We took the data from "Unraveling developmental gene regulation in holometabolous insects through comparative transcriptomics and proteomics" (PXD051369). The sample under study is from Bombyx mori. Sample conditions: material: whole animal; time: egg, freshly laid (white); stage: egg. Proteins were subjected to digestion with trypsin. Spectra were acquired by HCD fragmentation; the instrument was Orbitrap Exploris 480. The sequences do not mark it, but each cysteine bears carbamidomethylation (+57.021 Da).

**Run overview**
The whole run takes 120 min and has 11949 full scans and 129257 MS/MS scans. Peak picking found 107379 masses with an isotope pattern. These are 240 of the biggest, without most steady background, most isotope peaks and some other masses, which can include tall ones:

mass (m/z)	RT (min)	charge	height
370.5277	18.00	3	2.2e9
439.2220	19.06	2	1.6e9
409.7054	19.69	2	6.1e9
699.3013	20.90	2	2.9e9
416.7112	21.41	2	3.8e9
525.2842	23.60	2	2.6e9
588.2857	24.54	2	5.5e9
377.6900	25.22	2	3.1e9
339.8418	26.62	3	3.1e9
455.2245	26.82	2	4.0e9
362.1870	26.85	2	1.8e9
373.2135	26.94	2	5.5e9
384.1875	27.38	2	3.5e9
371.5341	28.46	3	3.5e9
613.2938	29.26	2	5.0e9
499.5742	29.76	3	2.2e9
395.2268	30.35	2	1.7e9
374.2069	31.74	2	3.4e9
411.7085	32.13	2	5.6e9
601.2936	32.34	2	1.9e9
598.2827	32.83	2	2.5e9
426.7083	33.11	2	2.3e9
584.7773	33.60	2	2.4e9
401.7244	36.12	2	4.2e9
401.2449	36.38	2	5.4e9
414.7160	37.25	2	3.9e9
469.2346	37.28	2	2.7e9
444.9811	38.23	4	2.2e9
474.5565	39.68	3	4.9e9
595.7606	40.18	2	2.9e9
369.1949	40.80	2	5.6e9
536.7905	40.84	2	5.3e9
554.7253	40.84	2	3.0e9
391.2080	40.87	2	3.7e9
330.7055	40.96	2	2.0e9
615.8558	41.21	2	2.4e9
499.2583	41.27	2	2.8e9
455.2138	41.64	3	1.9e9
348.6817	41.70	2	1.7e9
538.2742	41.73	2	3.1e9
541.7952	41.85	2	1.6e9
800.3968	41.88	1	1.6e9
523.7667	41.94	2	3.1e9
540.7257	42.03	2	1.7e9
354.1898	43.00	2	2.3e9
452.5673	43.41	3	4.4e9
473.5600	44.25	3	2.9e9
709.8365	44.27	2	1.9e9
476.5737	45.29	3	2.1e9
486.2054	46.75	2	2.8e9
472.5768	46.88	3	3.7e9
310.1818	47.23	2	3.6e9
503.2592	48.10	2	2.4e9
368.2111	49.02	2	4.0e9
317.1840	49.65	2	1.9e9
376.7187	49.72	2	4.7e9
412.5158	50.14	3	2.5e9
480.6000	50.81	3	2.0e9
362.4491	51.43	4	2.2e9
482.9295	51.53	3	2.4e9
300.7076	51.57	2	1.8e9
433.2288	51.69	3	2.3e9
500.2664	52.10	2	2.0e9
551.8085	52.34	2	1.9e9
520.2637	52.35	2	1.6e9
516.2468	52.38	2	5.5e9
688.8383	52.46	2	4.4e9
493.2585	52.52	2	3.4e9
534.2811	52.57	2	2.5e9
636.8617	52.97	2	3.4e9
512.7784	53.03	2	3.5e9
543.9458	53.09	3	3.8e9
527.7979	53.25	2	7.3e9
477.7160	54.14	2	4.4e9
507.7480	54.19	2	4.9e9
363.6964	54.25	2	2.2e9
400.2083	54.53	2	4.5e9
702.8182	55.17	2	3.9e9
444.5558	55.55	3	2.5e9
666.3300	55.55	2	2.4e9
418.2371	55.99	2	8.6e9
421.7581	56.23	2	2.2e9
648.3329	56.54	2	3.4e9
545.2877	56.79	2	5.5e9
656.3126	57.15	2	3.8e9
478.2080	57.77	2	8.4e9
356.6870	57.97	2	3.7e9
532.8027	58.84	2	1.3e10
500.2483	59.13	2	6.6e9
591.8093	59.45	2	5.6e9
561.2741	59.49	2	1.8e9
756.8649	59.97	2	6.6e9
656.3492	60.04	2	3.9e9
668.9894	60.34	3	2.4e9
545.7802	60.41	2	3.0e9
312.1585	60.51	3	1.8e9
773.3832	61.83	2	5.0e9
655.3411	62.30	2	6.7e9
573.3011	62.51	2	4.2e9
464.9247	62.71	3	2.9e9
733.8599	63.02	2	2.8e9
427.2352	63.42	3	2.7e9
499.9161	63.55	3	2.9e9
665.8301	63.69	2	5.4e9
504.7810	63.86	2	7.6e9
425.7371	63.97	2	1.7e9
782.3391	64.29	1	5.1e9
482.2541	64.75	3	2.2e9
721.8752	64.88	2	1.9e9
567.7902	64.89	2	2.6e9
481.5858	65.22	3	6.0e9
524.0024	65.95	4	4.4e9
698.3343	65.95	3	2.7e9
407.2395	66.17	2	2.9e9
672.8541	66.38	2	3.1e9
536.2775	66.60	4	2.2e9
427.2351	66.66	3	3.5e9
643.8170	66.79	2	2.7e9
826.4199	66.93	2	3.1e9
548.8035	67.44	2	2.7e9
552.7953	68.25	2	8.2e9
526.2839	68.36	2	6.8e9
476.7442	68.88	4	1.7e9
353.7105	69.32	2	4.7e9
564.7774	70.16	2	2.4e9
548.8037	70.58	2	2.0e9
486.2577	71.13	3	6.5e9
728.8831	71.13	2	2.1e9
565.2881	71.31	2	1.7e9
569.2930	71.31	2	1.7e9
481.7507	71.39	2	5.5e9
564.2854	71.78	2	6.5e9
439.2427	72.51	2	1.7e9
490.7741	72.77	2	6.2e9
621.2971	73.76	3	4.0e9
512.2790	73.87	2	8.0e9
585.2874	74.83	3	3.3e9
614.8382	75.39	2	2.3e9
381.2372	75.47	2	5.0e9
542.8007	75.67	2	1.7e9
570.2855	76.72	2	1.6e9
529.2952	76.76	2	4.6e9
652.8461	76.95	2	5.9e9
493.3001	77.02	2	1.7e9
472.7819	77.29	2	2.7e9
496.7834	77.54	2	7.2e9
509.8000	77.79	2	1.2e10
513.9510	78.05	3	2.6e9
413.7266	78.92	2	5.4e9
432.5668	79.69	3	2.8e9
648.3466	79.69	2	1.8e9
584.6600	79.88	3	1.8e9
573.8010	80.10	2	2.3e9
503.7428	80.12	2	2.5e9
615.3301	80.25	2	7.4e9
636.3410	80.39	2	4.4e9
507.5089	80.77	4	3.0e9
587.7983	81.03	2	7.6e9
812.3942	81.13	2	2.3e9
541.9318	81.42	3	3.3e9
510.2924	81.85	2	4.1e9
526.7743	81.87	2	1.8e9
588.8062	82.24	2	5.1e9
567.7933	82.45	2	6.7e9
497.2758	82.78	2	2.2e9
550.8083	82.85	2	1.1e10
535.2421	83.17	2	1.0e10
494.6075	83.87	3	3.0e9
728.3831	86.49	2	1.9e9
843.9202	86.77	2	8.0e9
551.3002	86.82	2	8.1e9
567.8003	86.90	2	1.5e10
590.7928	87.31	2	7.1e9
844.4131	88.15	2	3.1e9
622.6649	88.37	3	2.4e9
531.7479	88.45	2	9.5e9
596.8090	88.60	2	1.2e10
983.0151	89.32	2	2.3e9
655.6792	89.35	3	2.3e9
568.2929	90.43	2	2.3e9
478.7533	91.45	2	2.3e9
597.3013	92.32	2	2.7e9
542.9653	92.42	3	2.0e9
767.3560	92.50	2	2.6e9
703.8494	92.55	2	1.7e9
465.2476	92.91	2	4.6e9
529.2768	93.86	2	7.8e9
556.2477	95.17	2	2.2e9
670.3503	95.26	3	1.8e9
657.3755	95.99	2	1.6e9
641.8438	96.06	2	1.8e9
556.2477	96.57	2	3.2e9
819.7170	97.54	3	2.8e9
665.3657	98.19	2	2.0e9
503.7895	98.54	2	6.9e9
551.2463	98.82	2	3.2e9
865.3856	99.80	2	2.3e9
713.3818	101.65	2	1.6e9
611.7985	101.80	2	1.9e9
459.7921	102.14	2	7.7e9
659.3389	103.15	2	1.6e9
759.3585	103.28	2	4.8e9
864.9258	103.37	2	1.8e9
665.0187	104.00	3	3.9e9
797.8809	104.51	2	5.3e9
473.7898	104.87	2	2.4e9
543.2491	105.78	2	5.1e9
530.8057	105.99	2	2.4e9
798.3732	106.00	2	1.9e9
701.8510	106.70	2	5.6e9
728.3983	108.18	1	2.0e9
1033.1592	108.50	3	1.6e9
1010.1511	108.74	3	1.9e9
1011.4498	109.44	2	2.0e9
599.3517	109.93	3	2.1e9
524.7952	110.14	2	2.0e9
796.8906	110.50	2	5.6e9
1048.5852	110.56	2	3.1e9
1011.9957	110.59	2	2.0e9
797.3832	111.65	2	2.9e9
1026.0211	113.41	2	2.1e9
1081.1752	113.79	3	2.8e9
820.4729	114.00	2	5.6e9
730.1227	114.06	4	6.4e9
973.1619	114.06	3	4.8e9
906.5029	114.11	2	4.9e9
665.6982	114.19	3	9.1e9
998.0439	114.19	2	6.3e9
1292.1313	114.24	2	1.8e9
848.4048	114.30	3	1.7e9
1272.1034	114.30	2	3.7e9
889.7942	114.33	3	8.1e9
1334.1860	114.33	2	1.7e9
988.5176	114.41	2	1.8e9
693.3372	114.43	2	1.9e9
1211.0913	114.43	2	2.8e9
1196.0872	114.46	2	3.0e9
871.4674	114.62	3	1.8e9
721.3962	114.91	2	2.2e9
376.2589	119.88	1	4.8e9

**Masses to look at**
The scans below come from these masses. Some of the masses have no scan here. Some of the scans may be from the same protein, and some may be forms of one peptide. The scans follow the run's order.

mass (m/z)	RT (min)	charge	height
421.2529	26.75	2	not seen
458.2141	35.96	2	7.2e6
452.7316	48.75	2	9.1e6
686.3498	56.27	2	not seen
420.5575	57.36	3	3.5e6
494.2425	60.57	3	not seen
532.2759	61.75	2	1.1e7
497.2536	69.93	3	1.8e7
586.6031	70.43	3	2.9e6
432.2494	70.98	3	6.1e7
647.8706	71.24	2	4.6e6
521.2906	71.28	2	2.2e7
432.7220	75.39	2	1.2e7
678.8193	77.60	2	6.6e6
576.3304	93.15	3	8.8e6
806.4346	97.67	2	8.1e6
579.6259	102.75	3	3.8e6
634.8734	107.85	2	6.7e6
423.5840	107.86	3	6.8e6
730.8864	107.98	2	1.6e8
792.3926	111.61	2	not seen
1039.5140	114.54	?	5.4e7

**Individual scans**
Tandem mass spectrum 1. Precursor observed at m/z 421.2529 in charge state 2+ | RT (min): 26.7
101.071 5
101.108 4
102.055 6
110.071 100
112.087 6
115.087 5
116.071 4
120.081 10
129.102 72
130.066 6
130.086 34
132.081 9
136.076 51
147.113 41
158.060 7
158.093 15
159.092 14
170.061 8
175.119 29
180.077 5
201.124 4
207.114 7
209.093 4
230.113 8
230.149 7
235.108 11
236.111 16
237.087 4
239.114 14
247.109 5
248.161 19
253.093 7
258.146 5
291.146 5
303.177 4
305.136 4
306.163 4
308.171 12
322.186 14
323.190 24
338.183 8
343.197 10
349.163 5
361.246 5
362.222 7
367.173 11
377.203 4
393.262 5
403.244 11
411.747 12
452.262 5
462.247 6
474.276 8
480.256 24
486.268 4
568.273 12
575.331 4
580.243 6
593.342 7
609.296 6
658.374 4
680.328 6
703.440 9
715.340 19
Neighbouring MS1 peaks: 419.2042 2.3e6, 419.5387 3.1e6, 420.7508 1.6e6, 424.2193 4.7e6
Match: HTQLLTK via the M+1 peak
Certainty: very strong, 99%
Protein: Protein unc-13 homolog 4B (A0A8R2C972)
Identified fragments: 101.071 [imm. Q], 101.108 [imm. K], 110.071 [imm. H], 129.102 [y1-H2O], 130.086 [y1-NH3], 147.113 [y1], 230.149 [y2-H2O], 239.114 [b2], 248.161 [y2], 343.197 [internal TQL], 349.163 [b3-H2O], 361.246 [y3], 367.173 [b3], 411.747 [precursor-H2O 2+], 452.262 [a4], 462.247 [b4-H2O], 480.256 [b4], 575.331 [b5-H2O], 593.342 [b5], 703.440 [y6]

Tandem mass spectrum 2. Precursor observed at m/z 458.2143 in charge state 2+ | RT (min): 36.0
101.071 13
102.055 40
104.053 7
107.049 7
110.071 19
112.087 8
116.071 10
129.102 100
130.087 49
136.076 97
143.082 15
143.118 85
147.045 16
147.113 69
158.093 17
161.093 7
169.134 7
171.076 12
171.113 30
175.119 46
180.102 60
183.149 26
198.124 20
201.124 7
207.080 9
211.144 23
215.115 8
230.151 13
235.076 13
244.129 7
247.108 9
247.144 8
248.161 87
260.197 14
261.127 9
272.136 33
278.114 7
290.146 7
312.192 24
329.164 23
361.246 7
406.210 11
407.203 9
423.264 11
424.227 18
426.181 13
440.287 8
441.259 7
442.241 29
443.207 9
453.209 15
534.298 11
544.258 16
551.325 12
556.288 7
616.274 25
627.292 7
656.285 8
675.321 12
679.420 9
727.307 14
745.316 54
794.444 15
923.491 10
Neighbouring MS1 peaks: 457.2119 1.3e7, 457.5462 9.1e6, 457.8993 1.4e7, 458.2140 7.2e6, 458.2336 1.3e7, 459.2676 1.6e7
Match: AVEYYDR
Certainty: very strong, 99%
Protein: Protein unc-13 homolog 4B (A0A8R2C972)
Identified fragments: 102.055 [imm. E], 112.087 [imm. R-NH3], 136.076 [imm. Y], 143.118 [a2], 158.093 [y1-NH3], 171.113 [b2], 175.119 [y1], 272.136 [y2-H2O], 290.146 [y2], 453.209 [y3], 616.274 [y4], 727.307 [y5-H2O], 745.316 [y5]
Probable co-eluting peptide: IM[+15.9949]STEDKQYLK (3+), giving 147.113 [y1], 260.197 [y2], 261.127 [b2], 423.264 [y3], 679.420 [y5], 794.444 [y6], 923.491 [y7]

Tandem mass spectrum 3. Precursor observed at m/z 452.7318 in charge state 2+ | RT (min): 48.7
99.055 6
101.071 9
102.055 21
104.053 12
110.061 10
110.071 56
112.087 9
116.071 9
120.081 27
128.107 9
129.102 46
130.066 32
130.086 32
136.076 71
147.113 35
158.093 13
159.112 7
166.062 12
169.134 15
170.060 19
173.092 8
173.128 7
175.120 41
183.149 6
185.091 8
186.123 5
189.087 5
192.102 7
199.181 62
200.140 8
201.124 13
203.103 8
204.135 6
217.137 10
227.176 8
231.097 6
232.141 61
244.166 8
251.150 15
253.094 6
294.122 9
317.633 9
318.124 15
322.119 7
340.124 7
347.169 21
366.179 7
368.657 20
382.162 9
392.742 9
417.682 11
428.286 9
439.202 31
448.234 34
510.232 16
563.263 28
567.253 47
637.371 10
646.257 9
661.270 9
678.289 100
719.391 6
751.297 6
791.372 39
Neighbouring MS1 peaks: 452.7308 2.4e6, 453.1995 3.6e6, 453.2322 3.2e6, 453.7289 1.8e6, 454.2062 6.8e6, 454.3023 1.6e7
Match: IIDDICR
Certainty: very strong, 99%
Protein: Protein unc-13 homolog 4B (A0A8R2C972)
Identified fragments: 112.087 [imm. R-NH3], 158.093 [y1-NH3], 175.120 [y1], 199.181 [a2], 227.176 [b2], 318.124 [y2-NH3], 448.234 [y3], 563.263 [y4], 678.289 [y5], 791.372 [y6]

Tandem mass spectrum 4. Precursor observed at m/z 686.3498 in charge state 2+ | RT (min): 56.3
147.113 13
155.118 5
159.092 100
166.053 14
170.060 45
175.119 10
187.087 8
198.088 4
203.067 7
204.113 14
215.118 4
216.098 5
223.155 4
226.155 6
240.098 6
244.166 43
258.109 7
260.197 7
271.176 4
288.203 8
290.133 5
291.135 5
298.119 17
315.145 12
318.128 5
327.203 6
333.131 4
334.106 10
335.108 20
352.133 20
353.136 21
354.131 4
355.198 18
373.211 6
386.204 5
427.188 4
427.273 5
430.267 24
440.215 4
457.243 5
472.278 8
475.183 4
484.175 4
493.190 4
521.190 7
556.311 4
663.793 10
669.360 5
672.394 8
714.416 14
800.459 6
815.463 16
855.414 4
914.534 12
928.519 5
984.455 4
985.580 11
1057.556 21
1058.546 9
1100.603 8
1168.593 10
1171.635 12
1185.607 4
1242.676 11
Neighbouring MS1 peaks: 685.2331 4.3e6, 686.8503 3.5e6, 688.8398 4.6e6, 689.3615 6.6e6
Match: WQEQQSIVEPK
Certainty: very strong, 99%
Protein: Protein unc-13 homolog 4B (A0A8R2C972)
Identified fragments: 147.113 [y1], 159.092 [imm. W], 226.155 [y2-H2O], 244.166 [y2], 298.119 [b2-NH3], 315.145 [b2], 355.198 [y3-H2O], 373.211 [y3], 457.243 [internal QQSI], 472.278 [y4], 672.394 [y6], 800.459 [y7], 928.519 [y8], 1057.556 [y9], 1168.593 [y10-NH3], 1185.607 [y10]

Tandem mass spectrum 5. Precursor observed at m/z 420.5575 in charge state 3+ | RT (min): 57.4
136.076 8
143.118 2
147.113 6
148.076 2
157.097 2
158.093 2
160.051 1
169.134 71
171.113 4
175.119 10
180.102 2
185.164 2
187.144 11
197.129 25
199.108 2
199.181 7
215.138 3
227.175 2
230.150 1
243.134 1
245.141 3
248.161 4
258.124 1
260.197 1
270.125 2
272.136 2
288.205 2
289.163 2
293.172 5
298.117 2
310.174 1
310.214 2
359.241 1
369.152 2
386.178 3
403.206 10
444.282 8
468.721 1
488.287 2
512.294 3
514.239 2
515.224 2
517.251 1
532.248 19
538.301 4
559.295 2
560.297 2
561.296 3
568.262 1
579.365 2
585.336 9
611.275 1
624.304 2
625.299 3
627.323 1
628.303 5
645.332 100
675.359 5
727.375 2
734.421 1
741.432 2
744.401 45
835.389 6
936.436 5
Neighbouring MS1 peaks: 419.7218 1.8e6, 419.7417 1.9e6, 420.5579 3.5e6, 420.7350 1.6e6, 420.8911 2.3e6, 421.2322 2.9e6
Match: LLPTCYSHIR
Certainty: strong, 90%
Protein: Protein unc-13 homolog 4B (A0A8R2C972)
Identified fragments: 136.076 [imm. Y], 158.093 [y1-NH3], 175.119 [y1], 199.181 [a2], 227.175 [b2], 288.205 [y2], 468.721 [y7 2+], 512.294 [y4], 517.251 [y8 2+], 675.359 [y5], 936.436 [y7]

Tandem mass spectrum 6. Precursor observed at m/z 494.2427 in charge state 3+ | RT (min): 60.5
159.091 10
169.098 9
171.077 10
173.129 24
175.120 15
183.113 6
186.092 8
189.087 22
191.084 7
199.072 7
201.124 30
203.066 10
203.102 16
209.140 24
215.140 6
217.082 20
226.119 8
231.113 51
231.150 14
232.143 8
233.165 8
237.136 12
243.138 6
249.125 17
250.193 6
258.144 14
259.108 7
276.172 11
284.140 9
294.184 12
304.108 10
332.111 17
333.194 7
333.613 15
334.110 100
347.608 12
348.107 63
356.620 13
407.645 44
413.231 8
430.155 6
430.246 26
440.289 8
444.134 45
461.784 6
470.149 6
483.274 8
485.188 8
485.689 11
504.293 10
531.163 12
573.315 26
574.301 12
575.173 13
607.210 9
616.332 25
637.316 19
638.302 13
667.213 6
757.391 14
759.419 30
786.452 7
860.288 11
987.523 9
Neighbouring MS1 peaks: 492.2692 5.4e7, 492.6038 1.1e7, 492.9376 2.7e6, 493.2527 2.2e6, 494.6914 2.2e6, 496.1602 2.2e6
Match: EFSEDISNKPWK via the M+1 peak
Certainty: weak, 60%
Alternatives: none of these (weak, 40%)
Protein: Beta-1,3-glucan-binding protein (Q9NL89), if the peptide is right
Identified fragments: 159.091 [imm. W], 249.125 [a2], 259.108 [b2-H2O], 333.194 [y2], 430.246 [y3], 759.419 [y6], 987.523 [y8]

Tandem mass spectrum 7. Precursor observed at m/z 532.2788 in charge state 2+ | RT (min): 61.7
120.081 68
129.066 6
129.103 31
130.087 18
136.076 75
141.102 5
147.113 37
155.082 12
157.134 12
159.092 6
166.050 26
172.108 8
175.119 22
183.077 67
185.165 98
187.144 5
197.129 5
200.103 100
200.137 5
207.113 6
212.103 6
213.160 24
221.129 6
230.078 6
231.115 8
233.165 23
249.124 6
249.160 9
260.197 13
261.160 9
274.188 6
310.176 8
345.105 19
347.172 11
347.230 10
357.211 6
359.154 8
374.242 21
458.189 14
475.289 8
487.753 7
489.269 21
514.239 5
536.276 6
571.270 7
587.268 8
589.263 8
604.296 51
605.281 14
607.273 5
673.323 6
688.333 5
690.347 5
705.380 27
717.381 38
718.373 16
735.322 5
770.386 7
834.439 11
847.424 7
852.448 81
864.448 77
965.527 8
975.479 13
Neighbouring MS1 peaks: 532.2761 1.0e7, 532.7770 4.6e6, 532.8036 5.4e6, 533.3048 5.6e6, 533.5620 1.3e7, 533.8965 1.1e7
Match: AQFIDDNLK
Certainty: strong, 90%
Protein: Protein unc-13 homolog 4B (A0A8R2C972)
Identified fragments: 120.081 [imm. F], 129.103 [y1-H2O], 130.087 [y1-NH3], 147.113 [y1], 172.108 [a2], 183.077 [b2-NH3], 200.103 [b2], 230.078 [internal DN], 233.165 [internal FI-CO], 260.197 [y2], 261.160 [internal FI], 345.105 [internal DDN], 347.172 [b3], 357.211 [y3-NH3], 374.242 [y3], 458.189 [internal IDDN], 487.753 [y8-H2O 2+], 489.269 [y4], 587.268 [y5-NH3], 604.296 [y5], 717.381 [y6], 847.424 [y7-NH3], 864.448 [y7], 975.479 [y8-NH3]
Probable co-eluting peptide: VIFTEQTVK (2+), giving 213.160 [b2], 347.230 [y3], 475.289 [y4], 705.380 [y6], 852.448 [y7], 965.527 [y8]

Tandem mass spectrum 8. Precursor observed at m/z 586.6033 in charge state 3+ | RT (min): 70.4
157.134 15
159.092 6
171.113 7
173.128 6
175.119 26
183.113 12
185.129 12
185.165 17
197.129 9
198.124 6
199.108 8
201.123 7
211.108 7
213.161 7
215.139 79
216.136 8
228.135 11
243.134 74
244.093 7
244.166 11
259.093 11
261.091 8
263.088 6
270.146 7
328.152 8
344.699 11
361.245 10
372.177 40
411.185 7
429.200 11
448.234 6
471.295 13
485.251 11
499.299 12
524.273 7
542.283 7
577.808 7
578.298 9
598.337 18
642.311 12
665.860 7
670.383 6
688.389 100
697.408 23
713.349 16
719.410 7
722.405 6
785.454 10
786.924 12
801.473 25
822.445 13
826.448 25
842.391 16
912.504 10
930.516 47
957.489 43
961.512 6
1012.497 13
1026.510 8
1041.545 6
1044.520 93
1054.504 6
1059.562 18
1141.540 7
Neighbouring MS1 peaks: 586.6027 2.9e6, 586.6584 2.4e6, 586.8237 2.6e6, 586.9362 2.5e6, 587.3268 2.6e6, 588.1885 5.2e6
Match: LNEEMEGLEAGHWSR
Certainty: strong, 90%
Protein: Beta-1,3-glucan-binding protein (Q9NL89)
Identified fragments: 159.092 [imm. W], 175.119 [y1], 211.108 [b2-NH3], 228.135 [b2], 448.234 [y3], 642.311 [y5], 713.349 [y6], 842.391 [y7], 1012.497 [y9], 1141.540 [y10]
Probable co-eluting peptide: LEELPTETLK (2+), giving 243.134 [b2], 361.245 [y3], 372.177 [b3], 688.389 [y6], 801.473 [y7], 930.516 [y8], 1059.562 [y9]

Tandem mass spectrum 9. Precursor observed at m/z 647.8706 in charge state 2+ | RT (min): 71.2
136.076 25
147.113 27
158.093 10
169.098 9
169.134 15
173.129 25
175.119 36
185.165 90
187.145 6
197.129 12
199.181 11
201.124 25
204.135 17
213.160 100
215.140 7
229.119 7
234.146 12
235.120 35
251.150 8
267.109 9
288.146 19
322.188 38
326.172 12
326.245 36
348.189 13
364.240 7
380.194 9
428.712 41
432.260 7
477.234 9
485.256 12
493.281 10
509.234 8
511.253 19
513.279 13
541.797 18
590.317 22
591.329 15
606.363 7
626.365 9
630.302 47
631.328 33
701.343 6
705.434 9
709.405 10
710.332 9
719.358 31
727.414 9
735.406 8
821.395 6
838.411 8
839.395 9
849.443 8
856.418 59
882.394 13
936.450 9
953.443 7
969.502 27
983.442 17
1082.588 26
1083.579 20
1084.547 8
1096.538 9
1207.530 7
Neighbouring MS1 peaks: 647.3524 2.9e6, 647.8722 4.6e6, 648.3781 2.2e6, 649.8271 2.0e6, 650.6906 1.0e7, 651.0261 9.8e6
Match: IVLLHELENSK
Certainty: very strong, 99%
Protein: Protein unc-13 homolog 4B (A0A8R2C972)
Identified fragments: 147.113 [y1], 185.165 [a2], 213.160 [b2], 234.146 [y2], 251.150 [internal LH], 267.109 [internal HE], 326.245 [b3], 348.189 [y3], 380.194 [internal LHE], 428.712 [y7 2+], 477.234 [y4], 485.256 [y8 2+], 493.281 [internal LLHE], 509.234 [internal HELE], 541.797 [y9 2+], 590.317 [y5], 591.329 [y10 2+], 701.343 [y6-H2O], 705.434 [b6], 719.358 [y6], 838.411 [y7-H2O], 839.395 [y7-NH3], 856.418 [y7], 969.502 [y8], 1082.588 [y9]
Probable co-eluting peptide: RDGLALTLSNDVQGDDGRPAYGDGK (4+), giving 204.135 [y2], 513.279 [b5], 626.365 [b6], 727.414 [b7], 1207.530 [y12]

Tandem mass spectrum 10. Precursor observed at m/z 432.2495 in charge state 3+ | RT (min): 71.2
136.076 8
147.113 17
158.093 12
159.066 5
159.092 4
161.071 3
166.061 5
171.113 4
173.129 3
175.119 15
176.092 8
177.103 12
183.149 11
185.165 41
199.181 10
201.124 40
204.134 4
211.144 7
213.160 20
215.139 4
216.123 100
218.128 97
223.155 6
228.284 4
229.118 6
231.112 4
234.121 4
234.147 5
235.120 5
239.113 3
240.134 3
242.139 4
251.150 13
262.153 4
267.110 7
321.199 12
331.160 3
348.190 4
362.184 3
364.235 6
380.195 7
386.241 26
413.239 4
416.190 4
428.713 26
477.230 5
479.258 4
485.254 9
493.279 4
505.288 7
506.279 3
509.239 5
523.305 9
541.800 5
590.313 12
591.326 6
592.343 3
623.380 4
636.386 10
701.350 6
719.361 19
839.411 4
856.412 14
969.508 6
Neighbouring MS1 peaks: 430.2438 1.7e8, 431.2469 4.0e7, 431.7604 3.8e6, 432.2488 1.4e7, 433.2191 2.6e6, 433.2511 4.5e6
The same neutral mass as scan 9, at another charge and at about the same time. The peaks in common include that scan's y5, y6, y7, y7 2+, y8, y8 2+, y9 2+ and y10 2+.
Match: IVLLHELENSK
Certainty: very strong, 99%
Protein: Protein unc-13 homolog 4B (A0A8R2C972)
Identified fragments: 147.113 [y1], 185.165 [a2], 213.160 [b2], 234.147 [y2], 331.160 [y3-NH3], 348.190 [y3], 362.184 [internal LHE-H2O], 364.235 [internal LLH], 380.195 [internal LHE], 428.713 [y7 2+], 477.230 [y4], 485.254 [y8 2+], 493.279 [internal LLHE], 509.239 [internal HELE], 541.800 [y9 2+], 590.313 [y5], 591.326 [y10 2+], 701.350 [y6-H2O], 719.361 [y6], 856.412 [y7], 969.508 [y8]

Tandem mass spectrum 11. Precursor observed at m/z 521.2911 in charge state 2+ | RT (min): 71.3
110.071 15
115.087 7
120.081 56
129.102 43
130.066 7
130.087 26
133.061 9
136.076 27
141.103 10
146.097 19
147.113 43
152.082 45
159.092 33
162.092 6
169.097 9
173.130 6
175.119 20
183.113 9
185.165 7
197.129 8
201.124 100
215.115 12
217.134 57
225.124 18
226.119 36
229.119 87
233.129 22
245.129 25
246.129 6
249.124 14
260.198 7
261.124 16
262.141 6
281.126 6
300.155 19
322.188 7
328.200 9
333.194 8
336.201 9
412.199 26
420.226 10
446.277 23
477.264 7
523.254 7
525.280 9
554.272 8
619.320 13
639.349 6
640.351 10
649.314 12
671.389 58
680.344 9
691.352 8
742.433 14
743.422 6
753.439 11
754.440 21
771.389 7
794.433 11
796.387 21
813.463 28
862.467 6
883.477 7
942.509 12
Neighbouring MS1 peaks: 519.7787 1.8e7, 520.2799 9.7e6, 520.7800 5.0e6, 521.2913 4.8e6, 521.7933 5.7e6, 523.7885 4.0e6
Match: VEAAPQWLK
Certainty: very strong, 99%
Protein: Beta-1,3-glucan-binding protein (Q9NL89)
Identified fragments: 129.102 [y1-H2O], 130.087 [y1-NH3], 147.113 [y1], 159.092 [imm. W], 201.124 [a2], 229.119 [b2], 260.198 [y2], 300.155 [b3], 336.201 [y5 2+], 412.199 [internal PQW], 446.277 [y3], 525.280 [internal PQWL], 671.389 [y5], 742.433 [y6], 813.463 [y7], 942.509 [y8]

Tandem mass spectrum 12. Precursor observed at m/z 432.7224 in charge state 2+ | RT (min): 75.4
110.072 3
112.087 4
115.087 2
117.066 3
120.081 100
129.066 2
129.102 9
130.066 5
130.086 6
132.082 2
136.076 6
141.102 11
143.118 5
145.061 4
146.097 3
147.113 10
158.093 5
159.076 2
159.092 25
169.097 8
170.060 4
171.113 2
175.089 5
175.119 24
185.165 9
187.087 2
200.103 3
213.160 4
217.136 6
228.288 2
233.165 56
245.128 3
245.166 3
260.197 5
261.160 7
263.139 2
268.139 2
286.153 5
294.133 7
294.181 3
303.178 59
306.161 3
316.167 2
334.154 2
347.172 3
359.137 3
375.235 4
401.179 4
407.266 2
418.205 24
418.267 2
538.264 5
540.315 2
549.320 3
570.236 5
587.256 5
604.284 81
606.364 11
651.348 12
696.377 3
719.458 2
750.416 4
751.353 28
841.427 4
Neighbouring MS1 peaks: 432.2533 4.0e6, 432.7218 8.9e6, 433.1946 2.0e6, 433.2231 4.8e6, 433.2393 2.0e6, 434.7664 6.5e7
Match: LFWDGAR
Certainty: strong, 90%
Protein: Protein unc-13 homolog 4B (A0A8R2C972)
Identified fragments: 112.087 [imm. R-NH3], 120.081 [imm. F], 129.066 [internal GA], 158.093 [y1-NH3], 159.092 [imm. W], 175.119 [y1], 233.165 [a2], 261.160 [b2], 286.153 [y3-NH3], 294.133 [y5-NH3 2+], 303.178 [y3], 306.161 [internal FW-CO], 334.154 [internal FW], 359.137 [internal WDG], 401.179 [y4-NH3], 418.205 [y4], 587.256 [y5-NH3], 604.284 [y5], 751.353 [y6]

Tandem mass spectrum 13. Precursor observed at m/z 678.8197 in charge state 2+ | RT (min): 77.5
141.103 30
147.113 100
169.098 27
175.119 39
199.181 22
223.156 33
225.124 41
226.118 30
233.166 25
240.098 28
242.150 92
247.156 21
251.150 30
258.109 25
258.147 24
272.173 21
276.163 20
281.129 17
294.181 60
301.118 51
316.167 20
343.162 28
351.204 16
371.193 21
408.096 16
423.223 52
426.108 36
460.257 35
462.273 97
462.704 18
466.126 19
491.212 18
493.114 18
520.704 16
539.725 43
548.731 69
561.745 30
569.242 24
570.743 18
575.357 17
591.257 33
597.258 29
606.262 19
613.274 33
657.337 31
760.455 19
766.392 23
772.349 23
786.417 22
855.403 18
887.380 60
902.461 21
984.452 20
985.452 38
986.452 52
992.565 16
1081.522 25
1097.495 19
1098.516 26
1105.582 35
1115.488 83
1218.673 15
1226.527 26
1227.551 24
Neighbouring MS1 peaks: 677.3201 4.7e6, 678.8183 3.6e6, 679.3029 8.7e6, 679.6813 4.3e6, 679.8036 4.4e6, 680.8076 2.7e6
Match: IQEVDDSFFEK
Certainty: very strong, 99%
Protein: Protein unc-13 homolog 4B (A0A8R2C972)
Identified fragments: 147.113 [y1], 225.124 [b2-NH3], 242.150 [b2], 258.147 [y2-H2O], 371.193 [b3], 423.223 [y3], 613.274 [y10-H2O 2+], 772.349 [y6], 887.380 [y7], 986.452 [y8], 1115.488 [y9], 1226.527 [y10-NH3]

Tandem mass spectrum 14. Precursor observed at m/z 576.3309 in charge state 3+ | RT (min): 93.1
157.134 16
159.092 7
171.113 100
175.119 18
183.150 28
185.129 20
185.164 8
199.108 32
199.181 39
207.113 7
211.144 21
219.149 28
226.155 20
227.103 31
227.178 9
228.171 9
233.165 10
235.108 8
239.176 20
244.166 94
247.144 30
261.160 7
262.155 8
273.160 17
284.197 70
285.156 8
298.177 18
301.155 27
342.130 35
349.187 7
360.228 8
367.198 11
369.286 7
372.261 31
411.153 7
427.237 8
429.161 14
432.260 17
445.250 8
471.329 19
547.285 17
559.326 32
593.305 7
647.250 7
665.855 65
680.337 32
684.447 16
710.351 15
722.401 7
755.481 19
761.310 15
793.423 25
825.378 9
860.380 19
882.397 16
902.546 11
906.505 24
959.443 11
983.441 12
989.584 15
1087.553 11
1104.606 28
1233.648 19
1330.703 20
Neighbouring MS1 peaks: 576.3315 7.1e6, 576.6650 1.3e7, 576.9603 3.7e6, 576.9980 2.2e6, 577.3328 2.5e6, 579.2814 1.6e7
Match: VALLPEDSFANVVKPK
Certainty: very strong, 99%
Protein: Protein unc-13 homolog 4B (A0A8R2C972)
Identified fragments: 171.113 [b2], 226.155 [y2-H2O], 244.166 [y2], 284.197 [b3], 285.156 [internal ANV], 342.130 [internal PED], 372.261 [y3], 429.161 [internal PEDS], 471.329 [y4], 665.855 [y12 2+], 684.447 [y6], 722.401 [y13 2+], 755.481 [y7], 902.546 [y8], 989.584 [y9], 1104.606 [y10], 1233.648 [y11], 1330.703 [y12]
Probable co-eluting peptide: VFLLSSYAPR (2+), giving 175.119 [y1], 247.144 [b2], 360.228 [b3], 593.305 [y5], 680.337 [y6], 793.423 [y7], 906.505 [y8]

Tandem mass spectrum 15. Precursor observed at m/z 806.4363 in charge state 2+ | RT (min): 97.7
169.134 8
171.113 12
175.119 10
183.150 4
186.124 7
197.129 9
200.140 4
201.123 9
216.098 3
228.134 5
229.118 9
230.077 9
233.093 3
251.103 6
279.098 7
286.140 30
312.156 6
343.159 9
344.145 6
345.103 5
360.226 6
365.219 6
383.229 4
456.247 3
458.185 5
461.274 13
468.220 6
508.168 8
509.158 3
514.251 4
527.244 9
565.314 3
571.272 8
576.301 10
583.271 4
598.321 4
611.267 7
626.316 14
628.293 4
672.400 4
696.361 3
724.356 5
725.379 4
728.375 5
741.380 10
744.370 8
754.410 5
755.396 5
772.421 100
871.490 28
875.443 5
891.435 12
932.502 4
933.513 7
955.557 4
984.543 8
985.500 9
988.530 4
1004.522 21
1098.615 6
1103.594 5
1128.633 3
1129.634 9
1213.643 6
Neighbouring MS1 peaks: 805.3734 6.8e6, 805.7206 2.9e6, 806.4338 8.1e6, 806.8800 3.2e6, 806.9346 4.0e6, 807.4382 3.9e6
Match: AVDLDNLVPVDTNVK
Certainty: very strong, 99%
Protein: Protein unc-13 homolog 4B (A0A8R2C972)
Identified fragments: 169.134 [internal VP-CO], 171.113 [b2], 197.129 [internal VP], 200.140 [internal NL-CO], 201.123 [internal DL-CO], 216.098 [internal TN], 228.134 [internal NL], 229.118 [internal DL], 230.077 [internal DN], 286.140 [b3], 312.156 [internal PVD], 343.159 [internal LDN], 344.145 [internal DLD], 360.226 [y3], 456.247 [internal LDNL], 458.185 [internal DLDN], 461.274 [y4], 514.251 [b5], 527.244 [internal PVDTN], 576.301 [y5], 598.321 [y11-H2O 2+], 611.267 [b6-NH3], 626.316 [internal PVDTNV], 628.293 [b6], 724.356 [b7-NH3], 741.380 [b7], 754.410 [y7-H2O], 755.396 [y7-NH3], 772.421 [y7], 871.490 [y8], 1098.615 [y10], 1213.643 [y11]

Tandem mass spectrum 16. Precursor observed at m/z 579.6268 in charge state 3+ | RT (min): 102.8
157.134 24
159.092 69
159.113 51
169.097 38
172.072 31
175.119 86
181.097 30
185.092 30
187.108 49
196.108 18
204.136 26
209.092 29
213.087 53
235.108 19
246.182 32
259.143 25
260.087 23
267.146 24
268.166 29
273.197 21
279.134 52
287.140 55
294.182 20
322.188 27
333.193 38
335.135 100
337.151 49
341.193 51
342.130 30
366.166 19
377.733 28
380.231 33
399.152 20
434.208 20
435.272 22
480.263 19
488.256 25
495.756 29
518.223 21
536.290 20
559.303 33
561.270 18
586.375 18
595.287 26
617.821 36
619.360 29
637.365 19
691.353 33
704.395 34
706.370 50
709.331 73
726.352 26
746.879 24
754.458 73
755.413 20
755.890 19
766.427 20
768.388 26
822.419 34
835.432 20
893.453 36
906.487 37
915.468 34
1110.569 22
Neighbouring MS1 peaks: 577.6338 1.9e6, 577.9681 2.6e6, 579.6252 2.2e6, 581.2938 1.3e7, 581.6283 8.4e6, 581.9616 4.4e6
Match: VSVPDEGFSLFAFHGK
Certainty: very strong, 99%
Protein: Beta-1,3-glucan-binding protein (Q9NL89)
Identified fragments: 159.113 [a2], 169.097 [b2-H2O], 187.108 [b2], 204.136 [y2], 268.166 [b3-H2O], 341.193 [y3], 342.130 [internal PDE], 399.152 [internal PDEG], 488.256 [y4], 559.303 [y5], 706.370 [y6], 726.352 [y13 2+], 906.487 [y8], 1110.569 [y10]

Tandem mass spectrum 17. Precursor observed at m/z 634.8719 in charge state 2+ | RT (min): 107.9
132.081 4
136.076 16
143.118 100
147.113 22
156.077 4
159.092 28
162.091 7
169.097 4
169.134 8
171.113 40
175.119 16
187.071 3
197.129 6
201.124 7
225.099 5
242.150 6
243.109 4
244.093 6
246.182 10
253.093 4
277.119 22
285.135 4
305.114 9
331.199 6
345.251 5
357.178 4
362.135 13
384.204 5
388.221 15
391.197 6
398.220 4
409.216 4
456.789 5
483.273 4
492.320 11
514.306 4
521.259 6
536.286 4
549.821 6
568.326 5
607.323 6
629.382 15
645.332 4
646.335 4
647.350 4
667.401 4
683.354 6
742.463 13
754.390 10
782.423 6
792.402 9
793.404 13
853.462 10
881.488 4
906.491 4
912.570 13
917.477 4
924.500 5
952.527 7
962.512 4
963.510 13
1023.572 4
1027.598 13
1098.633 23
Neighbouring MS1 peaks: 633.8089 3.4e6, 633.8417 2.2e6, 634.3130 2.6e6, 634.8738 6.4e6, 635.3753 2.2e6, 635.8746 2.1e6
Match: GIADGLLHFVVK
Certainty: very strong, 99%
Protein: Protein unc-13 homolog 4B (A0A8R2C972)
Identified fragments: 143.118 [a2], 147.113 [y1], 171.113 [b2], 187.071 [internal AD], 242.150 [b3], 244.093 [internal ADG], 246.182 [y2], 285.135 [internal HF], 345.251 [y3], 357.178 [b4], 384.204 [internal HFV], 398.220 [internal LHF], 456.789 [y8 2+], 483.273 [internal HFVV], 492.320 [y4], 514.306 [y9 2+], 549.821 [y10 2+], 629.382 [y5], 742.463 [y6], 906.491 [b9-H2O], 912.570 [y8], 924.500 [b9], 1023.572 [b10], 1027.598 [y9], 1098.633 [y10]

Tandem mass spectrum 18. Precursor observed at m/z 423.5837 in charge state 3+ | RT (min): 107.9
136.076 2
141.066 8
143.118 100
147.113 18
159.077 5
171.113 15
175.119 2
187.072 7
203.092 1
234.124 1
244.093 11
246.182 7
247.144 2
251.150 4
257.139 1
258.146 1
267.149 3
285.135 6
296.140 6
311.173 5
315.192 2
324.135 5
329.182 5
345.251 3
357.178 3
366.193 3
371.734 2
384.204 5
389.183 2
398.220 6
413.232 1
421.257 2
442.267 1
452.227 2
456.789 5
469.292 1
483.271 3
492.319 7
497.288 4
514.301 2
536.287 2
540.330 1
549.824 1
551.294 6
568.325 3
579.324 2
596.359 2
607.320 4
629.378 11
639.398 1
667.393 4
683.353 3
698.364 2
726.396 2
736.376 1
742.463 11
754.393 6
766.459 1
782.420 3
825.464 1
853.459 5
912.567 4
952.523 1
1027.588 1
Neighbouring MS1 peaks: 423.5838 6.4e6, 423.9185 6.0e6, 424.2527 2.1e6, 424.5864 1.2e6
Same neutral mass as scan 17, in a different charge state and at about the same time. Shared peaks include that scan's y4, y5, y6, y8, y8 2+, y9, y9 2+ and y10 2+.
Match: GIADGLLHFVVK
Certainty: very strong, 99%
Protein: Protein unc-13 homolog 4B (A0A8R2C972)
Identified fragments: 143.118 [a2], 147.113 [y1], 159.077 [internal AD-CO], 171.113 [b2], 187.072 [internal AD], 244.093 [internal ADG], 246.182 [y2], 247.144 [internal FV], 251.150 [internal LH], 257.139 [internal HF-CO], 285.135 [internal HF], 315.192 [y5 2+], 329.182 [a4], 345.251 [y3], 357.178 [b4], 371.734 [y6 2+], 384.204 [internal HFV], 398.220 [internal LHF], 421.257 [internal GLLH], 456.789 [y8 2+], 483.271 [internal HFVV], 492.319 [y4], 497.288 [internal LHFV], 514.301 [y9 2+], 549.824 [y10 2+], 629.378 [y5], 742.463 [y6], 912.567 [y8], 1027.588 [y9]

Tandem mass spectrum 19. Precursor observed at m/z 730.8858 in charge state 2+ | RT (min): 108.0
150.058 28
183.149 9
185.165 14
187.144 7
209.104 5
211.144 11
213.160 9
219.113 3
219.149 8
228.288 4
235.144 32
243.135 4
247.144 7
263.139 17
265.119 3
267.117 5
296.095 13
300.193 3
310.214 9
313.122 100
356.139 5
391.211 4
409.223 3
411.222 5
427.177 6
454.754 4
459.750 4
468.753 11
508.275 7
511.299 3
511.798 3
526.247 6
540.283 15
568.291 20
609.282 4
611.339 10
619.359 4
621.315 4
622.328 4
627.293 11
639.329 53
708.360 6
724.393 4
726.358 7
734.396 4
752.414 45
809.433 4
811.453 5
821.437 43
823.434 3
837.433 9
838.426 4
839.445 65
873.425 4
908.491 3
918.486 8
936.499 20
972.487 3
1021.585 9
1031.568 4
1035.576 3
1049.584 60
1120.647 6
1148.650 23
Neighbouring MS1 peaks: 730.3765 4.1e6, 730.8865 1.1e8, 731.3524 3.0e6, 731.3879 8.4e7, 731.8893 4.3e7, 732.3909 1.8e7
Match: no reliable match

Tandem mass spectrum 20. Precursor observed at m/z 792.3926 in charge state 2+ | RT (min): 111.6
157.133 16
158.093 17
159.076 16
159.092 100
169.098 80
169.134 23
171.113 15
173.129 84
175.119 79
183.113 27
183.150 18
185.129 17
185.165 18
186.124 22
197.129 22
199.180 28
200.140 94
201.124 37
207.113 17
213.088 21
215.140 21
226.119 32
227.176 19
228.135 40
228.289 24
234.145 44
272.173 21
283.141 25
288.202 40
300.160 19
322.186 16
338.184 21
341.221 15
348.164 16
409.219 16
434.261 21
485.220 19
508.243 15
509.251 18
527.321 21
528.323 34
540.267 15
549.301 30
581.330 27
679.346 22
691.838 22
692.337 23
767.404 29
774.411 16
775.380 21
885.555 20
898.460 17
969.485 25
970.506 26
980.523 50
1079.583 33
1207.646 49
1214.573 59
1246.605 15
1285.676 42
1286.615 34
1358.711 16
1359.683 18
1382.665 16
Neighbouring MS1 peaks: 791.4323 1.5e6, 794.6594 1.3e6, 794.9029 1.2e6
Match: SIPAGGMAMWFSLSK via the M+1 peak
Certainty: very strong, 99%
Protein: Protein unc-13 homolog 4B (A0A8R2C972)
Identified fragments: 159.092 [imm. W], 173.129 [a2], 183.113 [b2-H2O], 201.124 [b2], 226.119 [internal PAG], 234.145 [y2], 283.141 [internal PAGG], 434.261 [y4], 485.220 [internal PAGGMA], 581.330 [y5], 691.838 [y13 2+], 692.337 [y13 2+ isotope], 767.404 [y6], 898.460 [y7], 969.485 [y8], 1214.573 [y11], 1382.665 [y13]

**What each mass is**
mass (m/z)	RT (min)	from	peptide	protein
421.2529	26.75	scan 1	HTQLLTK via the M+1 peak	Protein unc-13 homolog 4B (A0A8R2C972)
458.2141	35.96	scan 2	AVEYYDR	Protein unc-13 homolog 4B (A0A8R2C972)
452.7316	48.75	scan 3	IIDDICR	Protein unc-13 homolog 4B (A0A8R2C972)
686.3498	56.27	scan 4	WQEQQSIVEPK	Protein unc-13 homolog 4B (A0A8R2C972)
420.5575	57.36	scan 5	LLPTCYSHIR	Protein unc-13 homolog 4B (A0A8R2C972)
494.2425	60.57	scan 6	EFSEDISNKPWK via the M+1 peak (uncertain)	Beta-1,3-glucan-binding protein (Q9NL89), if the peptide is right
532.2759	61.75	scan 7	AQFIDDNLK	Protein unc-13 homolog 4B (A0A8R2C972)
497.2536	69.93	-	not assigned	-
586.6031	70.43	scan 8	LNEEMEGLEAGHWSR	Beta-1,3-glucan-binding protein (Q9NL89)
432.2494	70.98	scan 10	IVLLHELENSK	Protein unc-13 homolog 4B (A0A8R2C972)
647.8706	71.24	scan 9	IVLLHELENSK	Protein unc-13 homolog 4B (A0A8R2C972)
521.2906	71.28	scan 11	VEAAPQWLK	Beta-1,3-glucan-binding protein (Q9NL89)
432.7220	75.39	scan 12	LFWDGAR	Protein unc-13 homolog 4B (A0A8R2C972)
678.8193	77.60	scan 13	IQEVDDSFFEK	Protein unc-13 homolog 4B (A0A8R2C972)
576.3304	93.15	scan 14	VALLPEDSFANVVKPK	Protein unc-13 homolog 4B (A0A8R2C972)
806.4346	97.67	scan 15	AVDLDNLVPVDTNVK	Protein unc-13 homolog 4B (A0A8R2C972)
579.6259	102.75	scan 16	VSVPDEGFSLFAFHGK	Beta-1,3-glucan-binding protein (Q9NL89)
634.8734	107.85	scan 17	GIADGLLHFVVK	Protein unc-13 homolog 4B (A0A8R2C972)
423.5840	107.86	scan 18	GIADGLLHFVVK	Protein unc-13 homolog 4B (A0A8R2C972)
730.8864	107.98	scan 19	not assigned	-
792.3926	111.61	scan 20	SIPAGGMAMWFSLSK via the M+1 peak	Protein unc-13 homolog 4B (A0A8R2C972)
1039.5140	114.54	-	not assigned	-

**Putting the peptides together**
- Scans 1, 2, 3, 4, 5, 7, 9, 10, 12, 13, 14, 15, 17, 18 and 20: 13 peptides of Protein unc-13 homolog 4B (A0A8R2C972). These scans cover residues 302-312, 437-443, 578-592, 627-637, 714-720, 722-731, 837-843, 977-991, 1028-1034, 1294-1304, 1312-1320, 1344-1359 and 1385-1396 of its 1478 residues.
- Scans 8, 11 and 16: 3 peptides of Beta-1,3-glucan-binding protein (Q9NL89). These scans cover residues 34-64 and 415-423 of its 495 residues. Scan 6 may belong here too.